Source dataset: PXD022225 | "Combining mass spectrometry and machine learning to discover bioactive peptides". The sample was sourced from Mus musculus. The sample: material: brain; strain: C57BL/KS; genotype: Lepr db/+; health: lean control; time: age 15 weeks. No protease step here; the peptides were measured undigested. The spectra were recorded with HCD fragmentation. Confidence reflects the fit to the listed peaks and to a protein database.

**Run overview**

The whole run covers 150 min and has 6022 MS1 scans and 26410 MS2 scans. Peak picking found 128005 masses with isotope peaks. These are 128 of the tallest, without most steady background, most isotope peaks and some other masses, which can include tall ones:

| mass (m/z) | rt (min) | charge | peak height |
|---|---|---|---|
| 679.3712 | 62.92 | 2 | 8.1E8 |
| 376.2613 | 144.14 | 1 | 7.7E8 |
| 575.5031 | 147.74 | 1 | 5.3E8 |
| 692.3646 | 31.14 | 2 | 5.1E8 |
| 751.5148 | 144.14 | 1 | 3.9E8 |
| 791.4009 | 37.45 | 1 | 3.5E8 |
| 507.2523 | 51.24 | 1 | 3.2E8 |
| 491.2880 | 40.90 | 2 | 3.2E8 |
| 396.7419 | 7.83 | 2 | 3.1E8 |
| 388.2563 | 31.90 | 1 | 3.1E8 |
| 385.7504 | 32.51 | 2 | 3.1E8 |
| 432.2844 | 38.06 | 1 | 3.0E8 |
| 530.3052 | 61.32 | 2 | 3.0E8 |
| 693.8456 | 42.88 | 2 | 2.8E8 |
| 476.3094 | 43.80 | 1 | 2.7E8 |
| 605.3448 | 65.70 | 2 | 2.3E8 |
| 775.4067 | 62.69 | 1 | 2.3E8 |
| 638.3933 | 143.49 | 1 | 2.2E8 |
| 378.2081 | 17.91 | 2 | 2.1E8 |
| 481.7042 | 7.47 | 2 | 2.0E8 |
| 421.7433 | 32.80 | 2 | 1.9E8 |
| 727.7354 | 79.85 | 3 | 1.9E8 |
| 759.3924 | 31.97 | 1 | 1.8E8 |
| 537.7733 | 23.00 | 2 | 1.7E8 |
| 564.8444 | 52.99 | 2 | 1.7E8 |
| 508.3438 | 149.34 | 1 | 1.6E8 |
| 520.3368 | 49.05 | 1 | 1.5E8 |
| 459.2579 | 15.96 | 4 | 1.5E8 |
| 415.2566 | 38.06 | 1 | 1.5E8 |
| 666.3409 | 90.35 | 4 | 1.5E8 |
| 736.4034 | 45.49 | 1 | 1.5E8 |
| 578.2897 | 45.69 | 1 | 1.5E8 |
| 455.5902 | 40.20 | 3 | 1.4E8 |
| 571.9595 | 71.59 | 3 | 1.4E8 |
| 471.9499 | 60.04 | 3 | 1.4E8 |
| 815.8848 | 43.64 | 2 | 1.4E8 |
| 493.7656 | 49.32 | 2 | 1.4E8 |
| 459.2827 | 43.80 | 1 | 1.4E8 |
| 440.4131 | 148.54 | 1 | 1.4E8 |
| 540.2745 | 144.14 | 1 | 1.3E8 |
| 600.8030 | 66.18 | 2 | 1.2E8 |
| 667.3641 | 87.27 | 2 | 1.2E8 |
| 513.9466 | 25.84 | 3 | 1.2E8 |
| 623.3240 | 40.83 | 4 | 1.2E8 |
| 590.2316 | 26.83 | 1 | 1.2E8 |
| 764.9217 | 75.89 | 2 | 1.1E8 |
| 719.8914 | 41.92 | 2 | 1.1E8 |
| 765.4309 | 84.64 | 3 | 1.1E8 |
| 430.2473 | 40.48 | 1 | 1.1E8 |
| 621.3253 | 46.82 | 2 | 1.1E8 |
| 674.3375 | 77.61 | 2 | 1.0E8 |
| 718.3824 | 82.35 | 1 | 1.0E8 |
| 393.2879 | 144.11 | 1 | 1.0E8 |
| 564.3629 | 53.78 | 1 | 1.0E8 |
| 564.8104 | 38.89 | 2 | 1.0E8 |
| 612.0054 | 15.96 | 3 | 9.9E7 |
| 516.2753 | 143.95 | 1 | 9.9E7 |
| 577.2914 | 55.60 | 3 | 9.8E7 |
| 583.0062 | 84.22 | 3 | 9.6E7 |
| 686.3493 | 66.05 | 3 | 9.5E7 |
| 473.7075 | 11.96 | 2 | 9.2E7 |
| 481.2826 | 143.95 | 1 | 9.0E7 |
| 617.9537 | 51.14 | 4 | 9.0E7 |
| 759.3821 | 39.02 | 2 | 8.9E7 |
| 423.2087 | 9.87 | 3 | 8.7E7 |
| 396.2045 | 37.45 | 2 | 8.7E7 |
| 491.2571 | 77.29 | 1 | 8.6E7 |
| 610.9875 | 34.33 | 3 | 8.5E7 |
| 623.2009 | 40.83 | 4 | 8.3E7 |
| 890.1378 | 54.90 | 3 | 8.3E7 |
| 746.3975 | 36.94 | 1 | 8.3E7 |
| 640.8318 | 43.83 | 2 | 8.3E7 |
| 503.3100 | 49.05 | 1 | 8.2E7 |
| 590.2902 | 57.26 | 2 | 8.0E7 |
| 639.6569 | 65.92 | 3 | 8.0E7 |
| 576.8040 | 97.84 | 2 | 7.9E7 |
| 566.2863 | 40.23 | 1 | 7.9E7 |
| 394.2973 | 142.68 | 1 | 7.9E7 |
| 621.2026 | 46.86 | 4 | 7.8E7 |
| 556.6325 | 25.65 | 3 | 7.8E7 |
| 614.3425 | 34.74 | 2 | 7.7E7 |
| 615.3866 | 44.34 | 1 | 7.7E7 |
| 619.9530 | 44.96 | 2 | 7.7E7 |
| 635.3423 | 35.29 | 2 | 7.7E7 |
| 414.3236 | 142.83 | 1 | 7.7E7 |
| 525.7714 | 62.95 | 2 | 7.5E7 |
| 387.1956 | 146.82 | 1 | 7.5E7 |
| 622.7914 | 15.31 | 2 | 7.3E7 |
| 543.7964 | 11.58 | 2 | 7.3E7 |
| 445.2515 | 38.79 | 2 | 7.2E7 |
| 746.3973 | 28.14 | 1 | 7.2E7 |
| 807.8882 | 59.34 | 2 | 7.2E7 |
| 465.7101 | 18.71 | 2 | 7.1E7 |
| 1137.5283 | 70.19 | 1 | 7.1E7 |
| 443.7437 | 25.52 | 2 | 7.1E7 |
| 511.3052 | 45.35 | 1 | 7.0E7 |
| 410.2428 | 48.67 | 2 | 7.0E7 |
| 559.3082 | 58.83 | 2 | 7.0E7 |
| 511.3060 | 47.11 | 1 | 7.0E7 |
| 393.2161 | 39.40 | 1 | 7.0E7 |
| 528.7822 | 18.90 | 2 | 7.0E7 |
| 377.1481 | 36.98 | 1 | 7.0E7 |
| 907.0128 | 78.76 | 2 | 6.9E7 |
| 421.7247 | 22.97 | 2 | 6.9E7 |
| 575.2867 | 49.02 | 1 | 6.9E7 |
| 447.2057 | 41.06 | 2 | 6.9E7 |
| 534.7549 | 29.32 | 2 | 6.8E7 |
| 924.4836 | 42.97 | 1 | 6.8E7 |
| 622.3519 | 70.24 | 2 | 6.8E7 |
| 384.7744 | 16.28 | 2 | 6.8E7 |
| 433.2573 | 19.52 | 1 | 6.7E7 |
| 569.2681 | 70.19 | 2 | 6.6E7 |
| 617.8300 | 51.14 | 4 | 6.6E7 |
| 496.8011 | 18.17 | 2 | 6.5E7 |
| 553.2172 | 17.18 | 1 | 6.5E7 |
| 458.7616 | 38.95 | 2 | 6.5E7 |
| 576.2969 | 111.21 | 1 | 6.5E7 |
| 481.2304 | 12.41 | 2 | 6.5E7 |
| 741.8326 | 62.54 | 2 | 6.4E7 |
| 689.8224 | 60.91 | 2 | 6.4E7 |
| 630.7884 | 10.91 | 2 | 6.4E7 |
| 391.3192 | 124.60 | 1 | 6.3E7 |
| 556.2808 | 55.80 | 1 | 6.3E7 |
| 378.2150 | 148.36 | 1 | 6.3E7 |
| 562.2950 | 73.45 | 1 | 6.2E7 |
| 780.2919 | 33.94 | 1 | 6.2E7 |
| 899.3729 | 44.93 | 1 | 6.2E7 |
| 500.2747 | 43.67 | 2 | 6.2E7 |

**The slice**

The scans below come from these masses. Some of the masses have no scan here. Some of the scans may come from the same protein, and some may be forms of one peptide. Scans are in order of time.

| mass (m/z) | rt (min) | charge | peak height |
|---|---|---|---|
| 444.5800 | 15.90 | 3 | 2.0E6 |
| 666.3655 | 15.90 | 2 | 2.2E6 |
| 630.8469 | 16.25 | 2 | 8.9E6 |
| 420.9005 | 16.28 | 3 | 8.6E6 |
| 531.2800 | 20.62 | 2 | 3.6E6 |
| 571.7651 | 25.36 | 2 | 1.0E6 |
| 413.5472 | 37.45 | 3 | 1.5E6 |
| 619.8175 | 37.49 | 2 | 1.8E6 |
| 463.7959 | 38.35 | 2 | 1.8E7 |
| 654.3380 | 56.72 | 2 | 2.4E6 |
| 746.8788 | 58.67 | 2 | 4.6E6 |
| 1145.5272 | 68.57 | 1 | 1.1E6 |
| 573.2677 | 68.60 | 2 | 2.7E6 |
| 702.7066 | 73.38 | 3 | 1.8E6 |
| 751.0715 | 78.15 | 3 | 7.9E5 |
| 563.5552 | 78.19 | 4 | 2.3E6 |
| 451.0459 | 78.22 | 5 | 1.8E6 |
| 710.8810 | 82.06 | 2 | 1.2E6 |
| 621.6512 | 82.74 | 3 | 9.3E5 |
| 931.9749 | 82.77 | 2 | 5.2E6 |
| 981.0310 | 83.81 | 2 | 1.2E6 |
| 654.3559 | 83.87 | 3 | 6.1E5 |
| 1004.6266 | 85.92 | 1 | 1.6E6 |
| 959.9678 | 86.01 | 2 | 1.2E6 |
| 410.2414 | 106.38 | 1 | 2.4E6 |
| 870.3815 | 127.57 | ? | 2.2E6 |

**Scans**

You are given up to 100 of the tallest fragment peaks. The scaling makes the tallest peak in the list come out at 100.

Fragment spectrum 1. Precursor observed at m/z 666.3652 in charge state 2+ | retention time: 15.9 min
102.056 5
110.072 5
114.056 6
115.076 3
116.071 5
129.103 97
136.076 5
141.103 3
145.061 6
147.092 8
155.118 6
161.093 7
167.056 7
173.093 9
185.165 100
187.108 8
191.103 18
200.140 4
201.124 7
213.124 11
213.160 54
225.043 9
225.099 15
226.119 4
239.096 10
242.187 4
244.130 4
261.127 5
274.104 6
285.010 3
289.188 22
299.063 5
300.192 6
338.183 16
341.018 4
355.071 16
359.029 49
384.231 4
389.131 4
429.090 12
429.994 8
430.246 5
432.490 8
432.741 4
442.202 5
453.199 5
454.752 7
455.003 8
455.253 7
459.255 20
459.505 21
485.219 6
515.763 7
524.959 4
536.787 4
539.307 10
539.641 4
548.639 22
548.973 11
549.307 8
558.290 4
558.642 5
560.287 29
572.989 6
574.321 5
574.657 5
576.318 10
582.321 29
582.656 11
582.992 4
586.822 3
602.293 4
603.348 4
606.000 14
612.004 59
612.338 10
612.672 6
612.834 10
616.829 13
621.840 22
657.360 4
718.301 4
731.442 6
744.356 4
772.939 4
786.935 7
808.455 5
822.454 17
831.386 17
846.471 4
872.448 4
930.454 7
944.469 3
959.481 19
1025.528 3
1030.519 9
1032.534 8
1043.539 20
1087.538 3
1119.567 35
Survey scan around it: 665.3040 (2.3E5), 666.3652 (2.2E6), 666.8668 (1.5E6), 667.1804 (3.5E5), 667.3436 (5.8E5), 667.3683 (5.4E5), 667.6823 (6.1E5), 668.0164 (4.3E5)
Assignment: VLSGEDKSNIKAA - confident
Protein: Hemoglobin subunit alpha (Hba, P01942) (or a close relative)
Explained peaks: 161.093 -> y2, 289.188 -> y3, 603.348 -> y6, 731.442 -> y7, 846.471 -> y8, 1032.534 -> y10, 1119.567 -> y11, 560.287 -> y11++, 616.829 -> y12++, 213.160 -> b2, 300.192 -> b3, 930.454 -> b9, 1043.539 -> b10, 621.840 -> b12++, 1025.528 -> b10-H2O, 612.834 -> b12-H2O++, 185.165 -> a2, 657.360 -> precursor-H2O++, 274.104 -> int SGE, 389.131 -> int SGED, 102.056 -> imm. E

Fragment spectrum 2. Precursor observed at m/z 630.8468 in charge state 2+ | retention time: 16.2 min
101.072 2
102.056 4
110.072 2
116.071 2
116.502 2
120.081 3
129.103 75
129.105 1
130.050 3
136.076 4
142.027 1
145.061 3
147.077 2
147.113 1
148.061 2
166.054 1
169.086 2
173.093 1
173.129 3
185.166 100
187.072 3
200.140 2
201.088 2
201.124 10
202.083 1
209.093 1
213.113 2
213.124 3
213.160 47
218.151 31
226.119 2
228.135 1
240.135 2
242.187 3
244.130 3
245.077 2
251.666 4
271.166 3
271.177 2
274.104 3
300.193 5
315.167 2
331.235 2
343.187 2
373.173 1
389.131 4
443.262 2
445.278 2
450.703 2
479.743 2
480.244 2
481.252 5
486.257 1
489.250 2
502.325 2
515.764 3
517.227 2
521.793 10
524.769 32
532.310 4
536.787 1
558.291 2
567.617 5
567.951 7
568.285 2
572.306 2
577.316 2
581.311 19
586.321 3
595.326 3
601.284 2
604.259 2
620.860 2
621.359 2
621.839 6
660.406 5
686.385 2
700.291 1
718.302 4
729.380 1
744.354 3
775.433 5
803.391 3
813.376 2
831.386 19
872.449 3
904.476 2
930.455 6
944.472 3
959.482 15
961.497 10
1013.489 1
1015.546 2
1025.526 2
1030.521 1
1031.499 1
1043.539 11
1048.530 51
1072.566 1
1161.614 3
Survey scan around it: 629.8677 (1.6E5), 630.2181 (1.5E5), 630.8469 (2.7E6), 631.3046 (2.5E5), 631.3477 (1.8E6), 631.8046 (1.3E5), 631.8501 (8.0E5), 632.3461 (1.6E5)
Against scan 1, the neutral mass is about 71.04 Da lighter. The peaks in common include that scan's b2, b3, b9 and b10. Shifted by that mass, divided by the ion's charge: that scan's b12++ to 586.321 (b11++ here), y3 to 218.151 (y2 here), y6 to 532.310 (y5 here), y7 to 660.406 (y6 here), y8 to 775.433 (y7 here).
Assignment: VLSGEDKSNIKA - confident
Protein: Hemoglobin subunit alpha (Hba, P01942) (or a close relative)
Explained peaks: 218.151 -> y2, 331.235 -> y3, 445.278 -> y4, 532.310 -> y5, 660.406 -> y6, 775.433 -> y7, 904.476 -> y8, 961.497 -> y9, 481.252 -> y9++, 1048.530 -> y10, 524.769 -> y10++, 1161.614 -> y11, 581.311 -> y11++, 213.160 -> b2, 300.193 -> b3, 486.257 -> b5, 601.284 -> b6, 729.380 -> b7, 930.455 -> b9, 1043.539 -> b10, 586.321 -> b11++, 200.140 -> y2-H2O, 201.124 -> y2-NH3, 944.472 -> y9-NH3, 1030.521 -> y10-H2O, 1031.499 -> y10-NH3, 515.764 -> y10-H2O++, 572.306 -> y11-H2O++, 1025.526 -> b10-H2O, 577.316 -> b11-H2O++, 185.166 -> a2, 1015.546 -> a10, 621.839 -> precursor-H2O++, 145.061 -> int SG, 187.072 -> int GE, 202.083 -> int SN, 228.135 -> int NI, 242.187 -> int IK, 244.130 -> int DK, 245.077 -> int ED, 274.104 -> int SGE, 315.167 -> int SNI, 373.173 -> int EDK, 389.131 -> int SGED, 443.262 -> int KSNI, 102.056 -> imm. E

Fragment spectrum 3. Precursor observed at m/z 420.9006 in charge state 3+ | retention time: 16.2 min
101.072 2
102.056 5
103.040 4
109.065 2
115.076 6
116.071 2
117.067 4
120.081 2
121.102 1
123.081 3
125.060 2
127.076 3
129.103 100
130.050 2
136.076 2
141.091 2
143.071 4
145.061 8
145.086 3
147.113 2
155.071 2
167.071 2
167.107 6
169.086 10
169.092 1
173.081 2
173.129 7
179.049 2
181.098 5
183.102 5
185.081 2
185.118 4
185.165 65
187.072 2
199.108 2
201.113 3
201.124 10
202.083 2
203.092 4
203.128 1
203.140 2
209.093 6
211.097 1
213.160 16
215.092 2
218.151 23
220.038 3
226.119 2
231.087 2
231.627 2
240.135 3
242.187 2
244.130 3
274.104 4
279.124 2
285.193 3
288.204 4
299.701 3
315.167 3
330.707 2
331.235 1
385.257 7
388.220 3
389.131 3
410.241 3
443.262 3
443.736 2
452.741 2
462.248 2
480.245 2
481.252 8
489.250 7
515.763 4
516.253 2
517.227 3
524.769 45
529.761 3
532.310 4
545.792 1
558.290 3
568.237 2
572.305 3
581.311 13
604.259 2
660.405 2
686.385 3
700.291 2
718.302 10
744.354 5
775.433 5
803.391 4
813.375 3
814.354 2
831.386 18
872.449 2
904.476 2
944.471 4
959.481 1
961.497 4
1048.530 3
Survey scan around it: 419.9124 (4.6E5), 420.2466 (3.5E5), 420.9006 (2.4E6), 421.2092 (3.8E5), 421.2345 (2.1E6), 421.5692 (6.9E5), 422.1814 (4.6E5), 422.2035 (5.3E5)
Same neutral mass as scan 2, at another charge and at about the same time. Recurring here: that scan's y6, y7, y8, y9, y9++, y10, y10++ and y11++.
Assignment: VLSGEDKSNIKA - confident
Protein: Hemoglobin subunit alpha (Hba, P01942) (or a close relative)
Explained peaks: 218.151 -> y2, 331.235 -> y3, 532.310 -> y5, 660.405 -> y6, 330.707 -> y6++, 775.433 -> y7, 388.220 -> y7++, 904.476 -> y8, 452.741 -> y8++, 961.497 -> y9, 481.252 -> y9++, 1048.530 -> y10, 524.769 -> y10++, 581.311 -> y11++, 213.160 -> b2, 201.124 -> y2-NH3, 443.736 -> y8-H2O++, 944.471 -> y9-NH3, 515.763 -> y10-H2O++, 516.253 -> y10-NH3++, 572.305 -> y11-H2O++, 185.165 -> a2, 274.104 -> int SGE, 315.167 -> int SNI, 389.131 -> int SGED, 443.262 -> int KSNI, 102.056 -> imm. E

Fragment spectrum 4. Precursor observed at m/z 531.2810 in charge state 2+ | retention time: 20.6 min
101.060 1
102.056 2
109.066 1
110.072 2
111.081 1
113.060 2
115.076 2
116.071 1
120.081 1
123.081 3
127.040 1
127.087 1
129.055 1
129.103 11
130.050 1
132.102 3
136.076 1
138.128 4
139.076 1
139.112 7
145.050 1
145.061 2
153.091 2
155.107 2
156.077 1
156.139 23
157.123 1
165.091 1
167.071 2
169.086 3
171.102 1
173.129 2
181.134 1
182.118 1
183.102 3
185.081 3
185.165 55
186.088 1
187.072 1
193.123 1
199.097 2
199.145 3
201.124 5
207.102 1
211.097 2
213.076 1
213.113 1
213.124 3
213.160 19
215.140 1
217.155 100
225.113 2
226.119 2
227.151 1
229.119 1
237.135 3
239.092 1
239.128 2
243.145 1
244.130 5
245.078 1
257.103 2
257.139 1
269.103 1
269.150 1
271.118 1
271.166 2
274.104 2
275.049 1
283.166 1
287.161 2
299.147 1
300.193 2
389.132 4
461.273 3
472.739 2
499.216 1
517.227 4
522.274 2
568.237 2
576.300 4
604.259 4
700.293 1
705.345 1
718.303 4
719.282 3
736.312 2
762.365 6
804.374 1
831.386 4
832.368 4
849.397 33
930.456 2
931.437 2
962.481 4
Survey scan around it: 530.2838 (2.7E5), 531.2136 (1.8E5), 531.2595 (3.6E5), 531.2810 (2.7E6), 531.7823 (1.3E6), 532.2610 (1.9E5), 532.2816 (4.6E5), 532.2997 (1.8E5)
Compared with scan 2, the neutral mass is about 199.13 Da lighter. The peaks in common include scan 2's b2, b3 and b9. Shifted by that mass: scan 2's y3 to 132.102 (y1 here), y6 to 461.273 (y4 here), y7 to 576.300 (y5 here), y8 to 705.345 (y6 here), y9 to 762.365 (y7 here).
Assignment: VLSGEDKSNI - confident
Protein: Hemoglobin subunit alpha (Hba, P01942) (or a close relative)
Explained peaks: 132.102 -> y1, 461.273 -> y4, 576.300 -> y5, 705.345 -> y6, 762.365 -> y7, 849.397 -> y8, 962.481 -> y9, 213.160 -> b2, 300.193 -> b3, 930.456 -> b9, 229.119 -> y2-NH3, 831.386 -> y8-H2O, 832.368 -> y8-NH3, 472.739 -> y9-H2O++, 185.165 -> a2, 522.274 -> precursor-H2O++, 274.104 -> int SGE, 389.132 -> int SGED, 102.056 -> imm. E

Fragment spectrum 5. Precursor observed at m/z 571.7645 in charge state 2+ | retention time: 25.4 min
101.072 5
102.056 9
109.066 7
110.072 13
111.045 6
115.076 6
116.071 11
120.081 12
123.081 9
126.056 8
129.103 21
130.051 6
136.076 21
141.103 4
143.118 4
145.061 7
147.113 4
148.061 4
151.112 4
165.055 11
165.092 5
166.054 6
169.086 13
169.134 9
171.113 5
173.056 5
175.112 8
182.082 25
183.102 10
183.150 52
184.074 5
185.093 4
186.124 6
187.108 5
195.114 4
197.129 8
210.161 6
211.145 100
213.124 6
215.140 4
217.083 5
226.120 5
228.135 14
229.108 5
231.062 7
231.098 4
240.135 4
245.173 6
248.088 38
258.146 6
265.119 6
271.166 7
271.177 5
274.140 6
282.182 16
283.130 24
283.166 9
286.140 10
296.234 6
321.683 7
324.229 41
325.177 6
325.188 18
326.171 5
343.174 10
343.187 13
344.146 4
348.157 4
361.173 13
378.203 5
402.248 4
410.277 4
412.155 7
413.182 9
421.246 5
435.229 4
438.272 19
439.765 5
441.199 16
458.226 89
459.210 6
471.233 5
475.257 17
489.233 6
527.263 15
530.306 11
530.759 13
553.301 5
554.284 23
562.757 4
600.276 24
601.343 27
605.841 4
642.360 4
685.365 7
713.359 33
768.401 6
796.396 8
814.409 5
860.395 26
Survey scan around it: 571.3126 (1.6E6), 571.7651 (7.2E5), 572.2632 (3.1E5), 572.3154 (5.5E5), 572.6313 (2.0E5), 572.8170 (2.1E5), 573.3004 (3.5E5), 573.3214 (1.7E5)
Assignment: RADQELM(ox)TY - confident
Protein: Guanine nucleotide-binding protein G(I)/G(S)/G(T) subunit beta-1 (Gnb1, P62874)
Explained peaks: 182.082 -> y1, 283.130 -> y2, 343.174 -> b3, 471.233 -> b4, 600.276 -> b5, 713.359 -> b6, 860.395 -> b7, 265.119 -> y2-H2O, 412.155 -> y3-H2O, 796.396 -> b7-CH4SO, 685.365 -> a6, 562.757 -> precursor-H2O++, 101.072 -> imm. Q, 102.056 -> imm. E, 136.076 -> imm. Y

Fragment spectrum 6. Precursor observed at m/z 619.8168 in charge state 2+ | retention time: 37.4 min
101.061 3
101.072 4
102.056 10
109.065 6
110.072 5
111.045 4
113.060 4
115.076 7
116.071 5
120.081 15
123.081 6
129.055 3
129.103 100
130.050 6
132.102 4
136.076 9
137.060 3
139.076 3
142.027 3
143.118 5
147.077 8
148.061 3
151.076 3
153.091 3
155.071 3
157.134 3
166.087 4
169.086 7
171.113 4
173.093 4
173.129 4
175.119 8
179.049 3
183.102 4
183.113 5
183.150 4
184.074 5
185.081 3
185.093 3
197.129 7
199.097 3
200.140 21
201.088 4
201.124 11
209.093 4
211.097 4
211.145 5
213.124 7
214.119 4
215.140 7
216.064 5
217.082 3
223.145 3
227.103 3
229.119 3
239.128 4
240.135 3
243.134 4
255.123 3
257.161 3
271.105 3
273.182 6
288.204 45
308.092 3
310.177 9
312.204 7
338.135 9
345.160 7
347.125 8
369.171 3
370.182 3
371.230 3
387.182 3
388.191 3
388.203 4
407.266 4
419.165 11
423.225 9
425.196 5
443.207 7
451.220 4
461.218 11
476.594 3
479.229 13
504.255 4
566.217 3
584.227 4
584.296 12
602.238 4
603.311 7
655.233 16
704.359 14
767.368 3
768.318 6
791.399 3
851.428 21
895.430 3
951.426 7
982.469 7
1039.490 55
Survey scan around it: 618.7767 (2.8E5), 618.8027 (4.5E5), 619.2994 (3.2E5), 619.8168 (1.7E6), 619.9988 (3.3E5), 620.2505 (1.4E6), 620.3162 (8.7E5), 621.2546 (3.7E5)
Assignment: AKGMFTAEDLR - confident
Protein: V-type proton ATPase subunit F (Atp6v1f, Q9D1K2)
Explained peaks: 175.119 -> y1, 288.204 -> y2, 603.311 -> y5, 704.359 -> y6, 851.428 -> y7, 982.469 -> y8, 1039.490 -> y9, 584.296 -> y10++, 200.140 -> b2, 257.161 -> b3, 388.203 -> b4, 951.426 -> b9, 183.113 -> b2-NH3, 240.135 -> b3-NH3, 102.056 -> imm. E, 120.081 -> imm. F

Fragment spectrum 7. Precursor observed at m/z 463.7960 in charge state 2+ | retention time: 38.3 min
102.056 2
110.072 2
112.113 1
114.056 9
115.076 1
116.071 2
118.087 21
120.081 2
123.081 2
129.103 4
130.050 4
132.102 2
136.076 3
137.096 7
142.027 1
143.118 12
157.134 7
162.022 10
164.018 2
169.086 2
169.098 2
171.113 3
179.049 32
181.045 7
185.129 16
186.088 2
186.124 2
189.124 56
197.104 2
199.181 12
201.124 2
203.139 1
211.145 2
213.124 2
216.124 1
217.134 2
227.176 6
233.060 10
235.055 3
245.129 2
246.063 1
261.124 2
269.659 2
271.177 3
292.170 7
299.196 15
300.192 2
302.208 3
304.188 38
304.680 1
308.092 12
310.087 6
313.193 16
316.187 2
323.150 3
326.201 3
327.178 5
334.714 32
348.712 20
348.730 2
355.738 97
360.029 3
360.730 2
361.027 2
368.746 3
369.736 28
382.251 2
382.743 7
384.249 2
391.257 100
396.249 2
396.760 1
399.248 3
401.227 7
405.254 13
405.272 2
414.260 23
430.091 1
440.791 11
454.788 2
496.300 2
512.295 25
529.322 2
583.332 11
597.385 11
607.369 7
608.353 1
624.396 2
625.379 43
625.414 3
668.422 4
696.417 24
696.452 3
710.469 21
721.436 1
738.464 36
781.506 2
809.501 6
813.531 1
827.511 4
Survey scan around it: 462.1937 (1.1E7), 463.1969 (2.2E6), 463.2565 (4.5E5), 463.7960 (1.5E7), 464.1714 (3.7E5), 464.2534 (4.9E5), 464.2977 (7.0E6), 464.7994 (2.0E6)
Assignment: (ac)-AGRGKLIAV - confident
Protein: V-type proton ATPase subunit F (Atp6v1f, Q9D1K2)
Explained peaks: 118.087 -> y1, 189.124 -> y2, 302.208 -> y3, 813.531 -> y8, 114.056 -> b1, 327.178 -> b3, 512.295 -> b5, 625.379 -> b6, 313.193 -> b6++, 738.464 -> b7, 369.736 -> b7++, 809.501 -> b8, 405.254 -> b8++, 171.113 -> y2-H2O, 607.369 -> b6-H2O, 608.353 -> b6-NH3, 304.188 -> b6-H2O++, 304.680 -> b6-NH3++, 721.436 -> b7-NH3, 360.730 -> b7-H2O++, 396.249 -> b8-H2O++, 597.385 -> a6, 710.469 -> a7, 781.506 -> a8, 454.788 -> precursor-H2O++, 399.248 -> int GRGK

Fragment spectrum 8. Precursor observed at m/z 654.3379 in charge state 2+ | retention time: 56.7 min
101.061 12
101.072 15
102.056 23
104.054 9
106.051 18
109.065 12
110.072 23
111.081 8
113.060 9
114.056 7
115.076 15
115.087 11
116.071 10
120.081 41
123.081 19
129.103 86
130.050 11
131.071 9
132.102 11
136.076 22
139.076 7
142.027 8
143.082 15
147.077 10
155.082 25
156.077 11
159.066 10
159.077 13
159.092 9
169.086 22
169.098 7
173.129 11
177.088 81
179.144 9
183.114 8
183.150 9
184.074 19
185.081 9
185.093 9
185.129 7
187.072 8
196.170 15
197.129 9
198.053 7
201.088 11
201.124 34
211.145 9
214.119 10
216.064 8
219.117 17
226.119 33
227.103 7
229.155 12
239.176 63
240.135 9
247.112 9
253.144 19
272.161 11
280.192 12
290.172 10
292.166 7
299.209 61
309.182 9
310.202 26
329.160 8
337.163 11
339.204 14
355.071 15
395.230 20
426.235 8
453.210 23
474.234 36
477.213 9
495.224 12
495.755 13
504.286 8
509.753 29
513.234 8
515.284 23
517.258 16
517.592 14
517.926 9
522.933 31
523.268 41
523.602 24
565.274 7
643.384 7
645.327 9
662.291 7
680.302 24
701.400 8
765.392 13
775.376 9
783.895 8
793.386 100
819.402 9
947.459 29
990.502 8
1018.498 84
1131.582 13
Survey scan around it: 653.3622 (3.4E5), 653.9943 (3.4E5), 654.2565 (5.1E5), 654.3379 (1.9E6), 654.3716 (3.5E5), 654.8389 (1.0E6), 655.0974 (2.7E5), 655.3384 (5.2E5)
Assignment: AAGHLDDLPGALSA - confident
Protein: Hemoglobin subunit alpha (Hba, P01942) (or a close relative)
Explained peaks: 177.088 -> y2, 290.172 -> y3, 515.284 -> y6, 143.082 -> b2, 337.163 -> b4, 565.274 -> b6, 680.302 -> b7, 793.386 -> b8, 947.459 -> b10, 474.234 -> b10++, 1018.498 -> b11, 509.753 -> b11++, 1131.582 -> b12, 159.077 -> y2-H2O, 272.161 -> y3-H2O, 662.291 -> b7-H2O, 775.376 -> b8-H2O, 115.087 -> a2, 765.392 -> a8, 990.502 -> a11, 645.327 -> precursor-H2O++, 226.119 -> int PGA, 339.204 -> int LPGA, 426.235 -> int PGALS, 110.072 -> imm. H

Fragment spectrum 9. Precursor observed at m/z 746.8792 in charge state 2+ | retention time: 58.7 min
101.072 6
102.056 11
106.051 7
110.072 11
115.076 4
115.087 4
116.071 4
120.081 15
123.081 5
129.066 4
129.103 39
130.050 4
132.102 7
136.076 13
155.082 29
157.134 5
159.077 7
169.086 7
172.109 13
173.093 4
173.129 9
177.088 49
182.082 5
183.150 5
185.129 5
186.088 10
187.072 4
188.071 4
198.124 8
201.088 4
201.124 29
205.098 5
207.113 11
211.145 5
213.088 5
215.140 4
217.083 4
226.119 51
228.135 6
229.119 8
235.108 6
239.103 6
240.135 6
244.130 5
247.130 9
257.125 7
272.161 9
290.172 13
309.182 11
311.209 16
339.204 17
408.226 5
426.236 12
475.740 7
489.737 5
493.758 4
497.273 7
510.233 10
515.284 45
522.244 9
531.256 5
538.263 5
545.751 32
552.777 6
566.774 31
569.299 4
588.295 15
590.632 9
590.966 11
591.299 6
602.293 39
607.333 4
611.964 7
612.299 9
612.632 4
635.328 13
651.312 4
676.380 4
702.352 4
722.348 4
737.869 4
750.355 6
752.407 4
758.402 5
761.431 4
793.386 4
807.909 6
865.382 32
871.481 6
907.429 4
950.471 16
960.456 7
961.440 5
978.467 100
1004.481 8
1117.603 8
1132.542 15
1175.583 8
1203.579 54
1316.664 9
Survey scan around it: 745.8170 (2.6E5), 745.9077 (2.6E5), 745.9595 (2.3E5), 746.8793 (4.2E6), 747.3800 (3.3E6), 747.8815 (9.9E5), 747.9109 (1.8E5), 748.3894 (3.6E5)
Against scan 8, this peptide measures about 185.08 Da heavier. Recurring here: that scan's y2, y3 and y6. Moved by the same mass: scan 8's b4 to 522.244 (b6 here), b6 to 750.355 (b8 here), b7 to 865.382 (b9 here), b8 to 978.467 (b10 here), b10 to 1132.542 (b12 here).
Assignment: ANAAGHLDDLPGALSA - confident
Protein: a variant or close relative of Hemoglobin subunit alpha (Hba, P01942)
Explained peaks: 177.088 -> y2, 290.172 -> y3, 515.284 -> y6, 186.088 -> b2, 257.125 -> b3, 522.244 -> b6, 635.328 -> b7, 750.355 -> b8, 865.382 -> b9, 978.467 -> b10, 489.737 -> b10++, 538.263 -> b11++, 1132.542 -> b12, 566.774 -> b12++, 1203.579 -> b13, 602.293 -> b13++, 1316.664 -> b14, 702.352 -> b15++, 159.077 -> y2-H2O, 272.161 -> y3-H2O, 497.273 -> y6-H2O, 960.456 -> b10-H2O, 961.440 -> b10-NH3, 607.333 -> a7, 950.471 -> a10, 1175.583 -> a13, 737.869 -> precursor-H2O++, 101.072 -> int AG-CO, 129.066 -> int AG, 155.082 -> int PG, 157.134 -> int AL-CO, 173.129 -> int LS-CO, 183.150 -> int LP-CO, 185.129 -> int AL, 201.124 -> int LS, 211.145 -> int LP, 226.119 -> int PGA, 229.119 -> int LD, 339.204 -> int LPGA, 426.236 -> int PGALS, 110.072 -> imm. H

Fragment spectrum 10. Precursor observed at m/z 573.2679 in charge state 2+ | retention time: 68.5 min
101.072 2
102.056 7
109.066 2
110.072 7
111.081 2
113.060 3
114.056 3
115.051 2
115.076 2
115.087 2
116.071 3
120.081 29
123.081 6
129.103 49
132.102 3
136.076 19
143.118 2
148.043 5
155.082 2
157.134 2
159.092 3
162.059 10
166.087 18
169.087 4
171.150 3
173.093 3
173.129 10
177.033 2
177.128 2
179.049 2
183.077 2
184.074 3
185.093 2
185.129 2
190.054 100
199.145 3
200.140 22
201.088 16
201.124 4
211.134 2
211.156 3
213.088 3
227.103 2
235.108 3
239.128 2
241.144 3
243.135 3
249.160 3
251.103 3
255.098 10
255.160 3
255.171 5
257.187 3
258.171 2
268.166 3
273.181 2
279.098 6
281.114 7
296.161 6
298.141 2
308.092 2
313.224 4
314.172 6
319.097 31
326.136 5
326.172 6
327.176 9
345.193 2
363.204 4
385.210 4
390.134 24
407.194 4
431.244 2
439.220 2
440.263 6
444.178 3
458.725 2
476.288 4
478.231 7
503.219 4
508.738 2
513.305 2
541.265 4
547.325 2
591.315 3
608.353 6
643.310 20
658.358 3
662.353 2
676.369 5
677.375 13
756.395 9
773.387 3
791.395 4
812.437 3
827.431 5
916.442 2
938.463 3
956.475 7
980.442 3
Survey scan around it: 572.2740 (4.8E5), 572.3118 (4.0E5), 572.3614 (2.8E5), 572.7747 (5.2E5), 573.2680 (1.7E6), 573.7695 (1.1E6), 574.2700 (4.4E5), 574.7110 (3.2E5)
Assignment: (ac)-M(ox)EAIAKYDF - confident
Protein: Growth factor receptor-bound protein 2 (Grb2, Q60631)
Explained peaks: 166.087 -> y1, 281.114 -> y2, 444.178 -> y3, 643.310 -> y5, 756.395 -> y6, 827.431 -> y7, 956.475 -> y8, 190.054 -> b1, 319.097 -> b2, 390.134 -> b3, 503.219 -> b4, 980.442 -> b8, 938.463 -> y8-H2O, 255.098 -> b2-CH4SO, 326.136 -> b3-CH4SO, 439.220 -> b4-CH4SO, 916.442 -> b8-CH4SO, 162.059 -> a1, 541.265 -> precursor-CH4SO++, 157.134 -> int AI-CO, 173.093 -> int EA-CO, 183.077 -> int EA-H2O, 185.129 -> int AI, 200.140 -> int AK, 201.088 -> int EA, 251.103 -> int YD-CO, 279.098 -> int YD, 296.161 -> int EAI-H2O, 313.224 -> int IAK, 314.172 -> int EAI, 363.204 -> int AKY, 385.210 -> int EAIA, 407.194 -> int KYD, 476.288 -> int IAKY, 478.231 -> int AKYD, 102.056 -> imm. E, 120.081 -> imm. F, 136.076 -> imm. Y

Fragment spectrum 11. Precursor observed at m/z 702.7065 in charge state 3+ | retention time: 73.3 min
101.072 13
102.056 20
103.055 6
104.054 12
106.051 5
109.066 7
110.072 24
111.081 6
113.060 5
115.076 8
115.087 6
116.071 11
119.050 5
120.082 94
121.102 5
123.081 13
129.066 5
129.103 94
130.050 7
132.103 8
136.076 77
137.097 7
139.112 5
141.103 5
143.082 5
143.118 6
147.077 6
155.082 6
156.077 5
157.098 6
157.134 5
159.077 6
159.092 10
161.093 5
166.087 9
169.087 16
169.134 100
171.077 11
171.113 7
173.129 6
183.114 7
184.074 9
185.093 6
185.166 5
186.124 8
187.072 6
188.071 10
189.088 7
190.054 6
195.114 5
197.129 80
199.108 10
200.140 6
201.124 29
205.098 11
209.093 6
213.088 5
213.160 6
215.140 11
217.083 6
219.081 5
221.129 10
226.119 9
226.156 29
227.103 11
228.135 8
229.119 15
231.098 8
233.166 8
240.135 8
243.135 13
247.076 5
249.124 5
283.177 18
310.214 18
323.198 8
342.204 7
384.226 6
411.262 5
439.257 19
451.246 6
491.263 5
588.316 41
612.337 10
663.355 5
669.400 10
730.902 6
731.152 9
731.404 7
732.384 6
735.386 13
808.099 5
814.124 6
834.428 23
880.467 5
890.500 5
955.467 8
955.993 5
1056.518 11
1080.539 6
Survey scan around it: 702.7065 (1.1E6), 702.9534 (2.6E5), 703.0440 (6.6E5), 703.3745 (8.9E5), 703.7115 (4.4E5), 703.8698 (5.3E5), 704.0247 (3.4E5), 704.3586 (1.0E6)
Assignment: PVLEPGKTEVTGYFPKGTW - confident
Protein: Lysosomal alpha-glucosidase (Gaa, P70699)
Explained peaks: 205.098 -> y1, 491.263 -> y4, 588.316 -> y5, 735.386 -> y6, 955.467 -> y8, 1056.518 -> y9, 834.428 -> y15++, 197.129 -> b2, 310.214 -> b3, 439.257 -> b4, 169.134 -> a2, 411.262 -> a4, 283.177 -> int PGK, 342.204 -> int VLE, 384.226 -> int PGKT, 612.337 -> int PGKTEV, 102.056 -> imm. E, 120.082 -> imm. F, 136.076 -> imm. Y, 159.092 -> imm. W

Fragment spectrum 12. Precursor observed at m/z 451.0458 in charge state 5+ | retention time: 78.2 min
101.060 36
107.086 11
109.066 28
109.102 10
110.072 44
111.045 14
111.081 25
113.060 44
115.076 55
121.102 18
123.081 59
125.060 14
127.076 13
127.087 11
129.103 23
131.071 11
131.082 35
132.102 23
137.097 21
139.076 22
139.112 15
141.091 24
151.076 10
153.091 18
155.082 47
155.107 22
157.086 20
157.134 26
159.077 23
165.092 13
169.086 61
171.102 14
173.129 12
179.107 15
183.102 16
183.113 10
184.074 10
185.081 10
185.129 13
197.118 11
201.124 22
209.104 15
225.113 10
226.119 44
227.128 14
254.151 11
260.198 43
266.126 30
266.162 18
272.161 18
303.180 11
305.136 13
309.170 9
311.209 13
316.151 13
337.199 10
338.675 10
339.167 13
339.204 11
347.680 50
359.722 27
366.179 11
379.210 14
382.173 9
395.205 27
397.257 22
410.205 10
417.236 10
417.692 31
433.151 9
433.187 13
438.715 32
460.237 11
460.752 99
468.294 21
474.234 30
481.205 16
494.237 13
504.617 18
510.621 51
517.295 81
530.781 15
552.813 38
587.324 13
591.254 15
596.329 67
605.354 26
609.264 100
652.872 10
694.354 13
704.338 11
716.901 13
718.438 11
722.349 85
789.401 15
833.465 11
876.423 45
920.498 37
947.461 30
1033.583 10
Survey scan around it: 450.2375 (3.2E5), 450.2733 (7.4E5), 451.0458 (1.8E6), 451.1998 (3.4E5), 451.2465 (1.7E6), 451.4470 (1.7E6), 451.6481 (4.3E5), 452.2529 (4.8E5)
Assignment: AGHLDDLPGALSALSDLHAHKL - confident
Protein: Hemoglobin subunit alpha (Hba, P01942) (or a close relative)
Explained peaks: 132.102 -> y1, 260.198 -> y2, 397.257 -> y3, 468.294 -> y4, 605.354 -> y5, 303.180 -> y5++, 718.438 -> y6, 359.722 -> y6++, 833.465 -> y7, 417.236 -> y7++, 920.498 -> y8, 460.752 -> y8++, 1033.583 -> y9, 517.295 -> y9++, 552.813 -> y10++, 596.329 -> y11++, 652.872 -> y12++, 716.901 -> y14++, 510.621 -> y15+++, 266.126 -> b3, 379.210 -> b4, 494.237 -> b5, 609.264 -> b6, 305.136 -> b6++, 722.349 -> b7, 410.205 -> b8++, 876.423 -> b9, 438.715 -> b9++, 947.461 -> b10, 474.234 -> b10++, 530.781 -> b11++, 587.324 -> y11-H2O++, 591.254 -> b6-H2O, 704.338 -> b7-H2O, 694.354 -> a7, 127.087 -> int PG-CO, 131.082 -> int SA-CO, 155.082 -> int PG, 157.134 -> int AL-CO, 159.077 -> int SA, 173.129 -> int LS-CO, 183.113 -> int LS-H2O, 185.129 -> int AL, 201.124 -> int LS, 209.104 -> int HA, 226.119 -> int PGA, 254.151 -> int ALS-H2O, 266.162 -> int HK, 272.161 -> int ALS, 316.151 -> int LSD, 337.199 -> int AHK, 339.204 -> int LPGA, 366.179 -> int HLD, 481.205 -> int HLDD, 110.072 -> imm. H

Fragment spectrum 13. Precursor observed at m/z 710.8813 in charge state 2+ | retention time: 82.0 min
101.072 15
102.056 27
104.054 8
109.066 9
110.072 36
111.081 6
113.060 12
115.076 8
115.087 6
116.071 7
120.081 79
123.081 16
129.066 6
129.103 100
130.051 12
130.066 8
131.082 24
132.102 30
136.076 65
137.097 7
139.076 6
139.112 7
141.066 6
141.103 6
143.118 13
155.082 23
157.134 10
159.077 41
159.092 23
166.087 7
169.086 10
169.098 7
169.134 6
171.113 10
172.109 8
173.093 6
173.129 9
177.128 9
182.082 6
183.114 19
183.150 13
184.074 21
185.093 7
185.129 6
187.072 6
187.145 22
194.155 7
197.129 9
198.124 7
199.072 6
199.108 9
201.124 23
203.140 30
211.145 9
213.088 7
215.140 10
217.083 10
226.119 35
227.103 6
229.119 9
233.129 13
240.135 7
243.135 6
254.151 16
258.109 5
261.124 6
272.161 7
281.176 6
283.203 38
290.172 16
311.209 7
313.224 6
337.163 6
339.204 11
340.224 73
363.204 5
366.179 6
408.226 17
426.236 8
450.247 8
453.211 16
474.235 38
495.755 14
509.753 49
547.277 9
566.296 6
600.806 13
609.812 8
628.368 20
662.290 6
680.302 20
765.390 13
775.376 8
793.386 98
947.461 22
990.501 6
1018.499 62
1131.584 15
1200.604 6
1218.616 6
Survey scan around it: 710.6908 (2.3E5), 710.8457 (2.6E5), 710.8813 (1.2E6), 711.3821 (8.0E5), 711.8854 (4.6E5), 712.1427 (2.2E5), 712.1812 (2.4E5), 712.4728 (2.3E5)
Against scan 8, the neutral mass is about 113.09 Da heavier. Shared peaks include that scan's b4, b7, b8, b10, b10++, b11, b11++ and b12. Shifted by that mass: scan 8's y2 to 290.172 (y3 here), y6 to 628.368 (y7 here).
Assignment: AAGHLDDLPGALSAL - confident
Protein: Hemoglobin subunit alpha (Hba, P01942) (or a close relative)
Explained peaks: 132.102 -> y1, 203.140 -> y2, 290.172 -> y3, 628.368 -> y7, 337.163 -> b4, 450.247 -> b5, 680.302 -> b7, 793.386 -> b8, 947.461 -> b10, 474.235 -> b10++, 1018.499 -> b11, 509.753 -> b11++, 1131.584 -> b12, 566.296 -> b12++, 1218.616 -> b13, 609.812 -> b13++, 185.129 -> y2-H2O, 272.161 -> y3-H2O, 662.290 -> b7-H2O, 775.376 -> b8-H2O, 1200.604 -> b13-H2O, 600.806 -> b13-H2O++, 115.087 -> a2, 172.109 -> a3, 765.390 -> a8, 990.501 -> a11, 226.119 -> int PGA, 339.204 -> int LPGA, 366.179 -> int HLD, 426.236 -> int PGALS, 110.072 -> imm. H

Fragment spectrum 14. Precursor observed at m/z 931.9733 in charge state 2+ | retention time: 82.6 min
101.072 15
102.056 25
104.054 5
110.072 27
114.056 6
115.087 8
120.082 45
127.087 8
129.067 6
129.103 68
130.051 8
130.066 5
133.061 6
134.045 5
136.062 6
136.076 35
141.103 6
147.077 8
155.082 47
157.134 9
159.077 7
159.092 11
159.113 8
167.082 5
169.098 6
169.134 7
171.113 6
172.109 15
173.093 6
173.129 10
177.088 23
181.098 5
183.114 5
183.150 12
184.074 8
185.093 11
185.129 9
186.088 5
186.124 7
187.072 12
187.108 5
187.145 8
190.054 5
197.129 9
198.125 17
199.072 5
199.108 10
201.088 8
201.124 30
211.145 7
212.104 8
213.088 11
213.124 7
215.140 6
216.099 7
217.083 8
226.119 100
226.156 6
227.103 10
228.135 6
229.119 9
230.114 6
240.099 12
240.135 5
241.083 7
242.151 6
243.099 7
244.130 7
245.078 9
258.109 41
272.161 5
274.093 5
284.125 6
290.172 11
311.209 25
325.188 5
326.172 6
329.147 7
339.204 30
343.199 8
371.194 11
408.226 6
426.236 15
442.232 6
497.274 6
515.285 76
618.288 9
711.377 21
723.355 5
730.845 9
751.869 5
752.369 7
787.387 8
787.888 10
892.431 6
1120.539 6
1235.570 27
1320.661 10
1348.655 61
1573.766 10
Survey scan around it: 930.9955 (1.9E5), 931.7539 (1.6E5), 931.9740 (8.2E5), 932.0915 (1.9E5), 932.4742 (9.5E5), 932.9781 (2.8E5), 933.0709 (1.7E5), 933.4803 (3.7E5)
Compared with scan 9, this peptide measures about 370.19 Da heavier. Recurring here: scan 9's y2, y3 and y6. Shifted by that mass, divided by the ion's charge: scan 9's b6 to 892.431 (b10 here), b8 to 1120.539 (b12 here), b9 to 1235.570 (b13 here), b10 to 1348.655 (b14 here), b11++ to 723.355 (b15++ here).
Assignment: ADALANAAGHLDDLPGALSA - confident
Protein: a variant or close relative of Hemoglobin subunit alpha (Hba, P01942)
Explained peaks: 177.088 -> y2, 290.172 -> y3, 515.285 -> y6, 187.072 -> b2, 258.109 -> b3, 371.194 -> b4, 442.232 -> b5, 892.431 -> b10, 1120.539 -> b12, 1235.570 -> b13, 618.288 -> b13++, 1348.655 -> b14, 723.355 -> b15++, 751.869 -> b16++, 1573.766 -> b17, 787.387 -> b17++, 272.161 -> y3-H2O, 343.199 -> y4-H2O, 497.274 -> y6-H2O, 240.099 -> b3-H2O, 159.077 -> a2, 230.114 -> a3, 1320.661 -> a14, 226.119 -> int PGA, 242.151 -> int GAL, 326.172 -> int DLP, 339.204 -> int LPGA, 426.236 -> int PGALS, 110.072 -> imm. H, 752.369 -> b16++ isotope, 787.888 -> b17++ isotope

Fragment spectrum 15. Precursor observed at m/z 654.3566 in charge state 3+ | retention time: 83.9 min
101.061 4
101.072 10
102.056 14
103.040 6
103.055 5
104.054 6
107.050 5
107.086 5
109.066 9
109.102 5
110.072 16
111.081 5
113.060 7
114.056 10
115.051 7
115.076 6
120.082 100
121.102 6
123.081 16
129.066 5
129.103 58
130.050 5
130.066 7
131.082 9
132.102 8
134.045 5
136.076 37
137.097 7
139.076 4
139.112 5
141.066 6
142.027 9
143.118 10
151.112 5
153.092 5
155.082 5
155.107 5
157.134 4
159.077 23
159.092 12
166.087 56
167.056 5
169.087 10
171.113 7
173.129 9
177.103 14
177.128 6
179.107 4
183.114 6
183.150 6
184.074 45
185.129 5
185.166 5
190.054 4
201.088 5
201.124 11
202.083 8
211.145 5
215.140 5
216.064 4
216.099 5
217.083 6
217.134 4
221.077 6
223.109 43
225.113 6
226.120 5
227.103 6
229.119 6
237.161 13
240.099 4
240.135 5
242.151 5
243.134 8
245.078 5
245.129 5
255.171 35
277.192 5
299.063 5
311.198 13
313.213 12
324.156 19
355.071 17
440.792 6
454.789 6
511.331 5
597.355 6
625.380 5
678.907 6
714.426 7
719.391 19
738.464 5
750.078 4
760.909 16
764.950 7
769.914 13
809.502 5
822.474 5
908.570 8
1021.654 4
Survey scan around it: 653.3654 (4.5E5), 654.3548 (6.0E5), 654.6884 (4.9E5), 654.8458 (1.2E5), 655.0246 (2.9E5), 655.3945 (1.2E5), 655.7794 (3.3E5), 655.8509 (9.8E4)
Against scan 7, the neutral mass is about 1034.47 Da heavier. The peaks in common include that scan's b1, b6, b7 and b8.
Assignment: (ac)-AGRGKLIAVIGDEDTVTGF - confident
Protein: V-type proton ATPase subunit F (Atp6v1f, Q9D1K2)
Explained peaks: 166.087 -> y1, 223.109 -> y2, 324.156 -> y3, 114.056 -> b1, 625.380 -> b6, 738.464 -> b7, 809.502 -> b8, 908.570 -> b9, 454.789 -> b9++, 1021.654 -> b10, 511.331 -> b10++, 597.355 -> b12++, 719.391 -> b14++, 769.914 -> b15++, 760.909 -> b15-H2O++, 102.056 -> imm. E, 120.082 -> imm. F

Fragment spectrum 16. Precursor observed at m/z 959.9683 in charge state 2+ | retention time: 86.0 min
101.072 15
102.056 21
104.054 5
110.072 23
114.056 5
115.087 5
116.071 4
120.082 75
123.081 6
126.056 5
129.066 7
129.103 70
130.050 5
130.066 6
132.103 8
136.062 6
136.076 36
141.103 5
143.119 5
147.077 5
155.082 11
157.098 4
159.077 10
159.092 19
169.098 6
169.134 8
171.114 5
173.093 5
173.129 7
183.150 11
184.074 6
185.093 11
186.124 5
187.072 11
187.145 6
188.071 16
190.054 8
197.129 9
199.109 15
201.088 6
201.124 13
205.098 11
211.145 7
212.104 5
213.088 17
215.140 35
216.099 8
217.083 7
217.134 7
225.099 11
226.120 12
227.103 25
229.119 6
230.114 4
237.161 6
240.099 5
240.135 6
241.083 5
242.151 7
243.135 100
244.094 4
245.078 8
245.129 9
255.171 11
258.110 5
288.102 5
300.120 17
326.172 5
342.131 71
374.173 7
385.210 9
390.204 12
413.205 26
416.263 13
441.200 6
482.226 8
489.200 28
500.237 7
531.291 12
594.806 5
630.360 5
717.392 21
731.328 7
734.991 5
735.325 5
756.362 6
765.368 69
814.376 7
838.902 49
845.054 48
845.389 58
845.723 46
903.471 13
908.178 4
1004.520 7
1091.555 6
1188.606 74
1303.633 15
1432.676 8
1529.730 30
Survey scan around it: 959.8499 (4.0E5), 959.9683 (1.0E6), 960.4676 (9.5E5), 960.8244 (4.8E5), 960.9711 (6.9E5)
Assignment: LEFPEDPSTWSVDRQL - confident
Protein: Lysosomal alpha-glucosidase (Gaa, P70699)
Explained peaks: 132.103 -> y1, 416.263 -> y3, 531.291 -> y4, 630.360 -> y5, 717.392 -> y6, 903.471 -> y7, 1004.520 -> y8, 1091.555 -> y9, 1188.606 -> y10, 594.806 -> y10++, 1303.633 -> y11, 1432.676 -> y12, 1529.730 -> y13, 765.368 -> y13++, 838.902 -> y14++, 243.135 -> b2, 390.204 -> b3, 731.328 -> b6, 242.151 -> y2-H2O, 756.362 -> y13-H2O++, 215.140 -> a2, 300.120 -> int DPS, 342.131 -> int PED, 374.173 -> int EFP, 489.200 -> int FPED, 101.072 -> imm. Q, 102.056 -> imm. E, 120.082 -> imm. F, 159.092 -> imm. W

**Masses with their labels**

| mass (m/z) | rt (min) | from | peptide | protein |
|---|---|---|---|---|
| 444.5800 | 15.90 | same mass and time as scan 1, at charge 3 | VLSGEDKSNIKAA | Hba (or a close relative) |
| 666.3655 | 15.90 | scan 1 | VLSGEDKSNIKAA | Hba (or a close relative) |
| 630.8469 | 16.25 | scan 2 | VLSGEDKSNIKA | Hba (or a close relative) |
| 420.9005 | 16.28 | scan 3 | VLSGEDKSNIKA | Hba (or a close relative) |
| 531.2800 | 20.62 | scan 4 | VLSGEDKSNI | Hba (or a close relative) |
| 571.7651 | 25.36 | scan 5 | RADQELM(ox)TY | Gnb1 |
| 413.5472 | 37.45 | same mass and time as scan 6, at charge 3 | AKGMFTAEDLR | Atp6v1f |
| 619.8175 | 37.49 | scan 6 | AKGMFTAEDLR | Atp6v1f |
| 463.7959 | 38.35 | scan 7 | (ac)-AGRGKLIAV | Atp6v1f |
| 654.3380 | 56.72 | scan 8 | AAGHLDDLPGALSA | Hba (or a close relative) |
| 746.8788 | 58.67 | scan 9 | ANAAGHLDDLPGALSA | a variant or close relative of Hba |
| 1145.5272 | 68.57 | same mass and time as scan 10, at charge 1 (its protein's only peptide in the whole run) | (ac)-M(ox)EAIAKYDF | Grb2 (rests on one peptide) |
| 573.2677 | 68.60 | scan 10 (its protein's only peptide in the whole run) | (ac)-M(ox)EAIAKYDF | Grb2 (rests on one peptide) |
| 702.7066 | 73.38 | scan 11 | PVLEPGKTEVTGYFPKGTW | Gaa |
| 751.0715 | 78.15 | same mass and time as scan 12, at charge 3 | AGHLDDLPGALSALSDLHAHKL | Hba (or a close relative) |
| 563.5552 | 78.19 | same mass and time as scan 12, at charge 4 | AGHLDDLPGALSALSDLHAHKL | Hba (or a close relative) |
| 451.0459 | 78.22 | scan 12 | AGHLDDLPGALSALSDLHAHKL | Hba (or a close relative) |
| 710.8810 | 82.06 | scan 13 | AAGHLDDLPGALSAL | Hba (or a close relative) |
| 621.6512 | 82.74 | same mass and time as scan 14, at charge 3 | ADALANAAGHLDDLPGALSA | a variant or close relative of Hba |
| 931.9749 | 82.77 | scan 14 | ADALANAAGHLDDLPGALSA | a variant or close relative of Hba |
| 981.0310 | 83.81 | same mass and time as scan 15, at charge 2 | (ac)-AGRGKLIAVIGDEDTVTGF | Atp6v1f |
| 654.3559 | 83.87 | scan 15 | (ac)-AGRGKLIAVIGDEDTVTGF | Atp6v1f |
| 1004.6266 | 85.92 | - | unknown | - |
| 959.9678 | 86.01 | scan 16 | LEFPEDPSTWSVDRQL | Gaa |
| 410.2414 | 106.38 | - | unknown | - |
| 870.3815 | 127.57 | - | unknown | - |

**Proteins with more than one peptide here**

- Scans 1, 2, 3, 4, 8, 9, 12, 13 and 14: 8 peptides of Hemoglobin subunit alpha (Hba, P01942) or of its close relatives.
- Scans 6, 7 and 15: 3 peptides of V-type proton ATPase subunit F (Atp6v1f, Q9D1K2). These scans cover residues 2-20 and 109-119 of its 119 residues.
- Scans 11 and 16: 2 peptides of Lysosomal alpha-glucosidase (Gaa, P70699). These scans cover residues 729-744 and 754-772 of its 953 residues.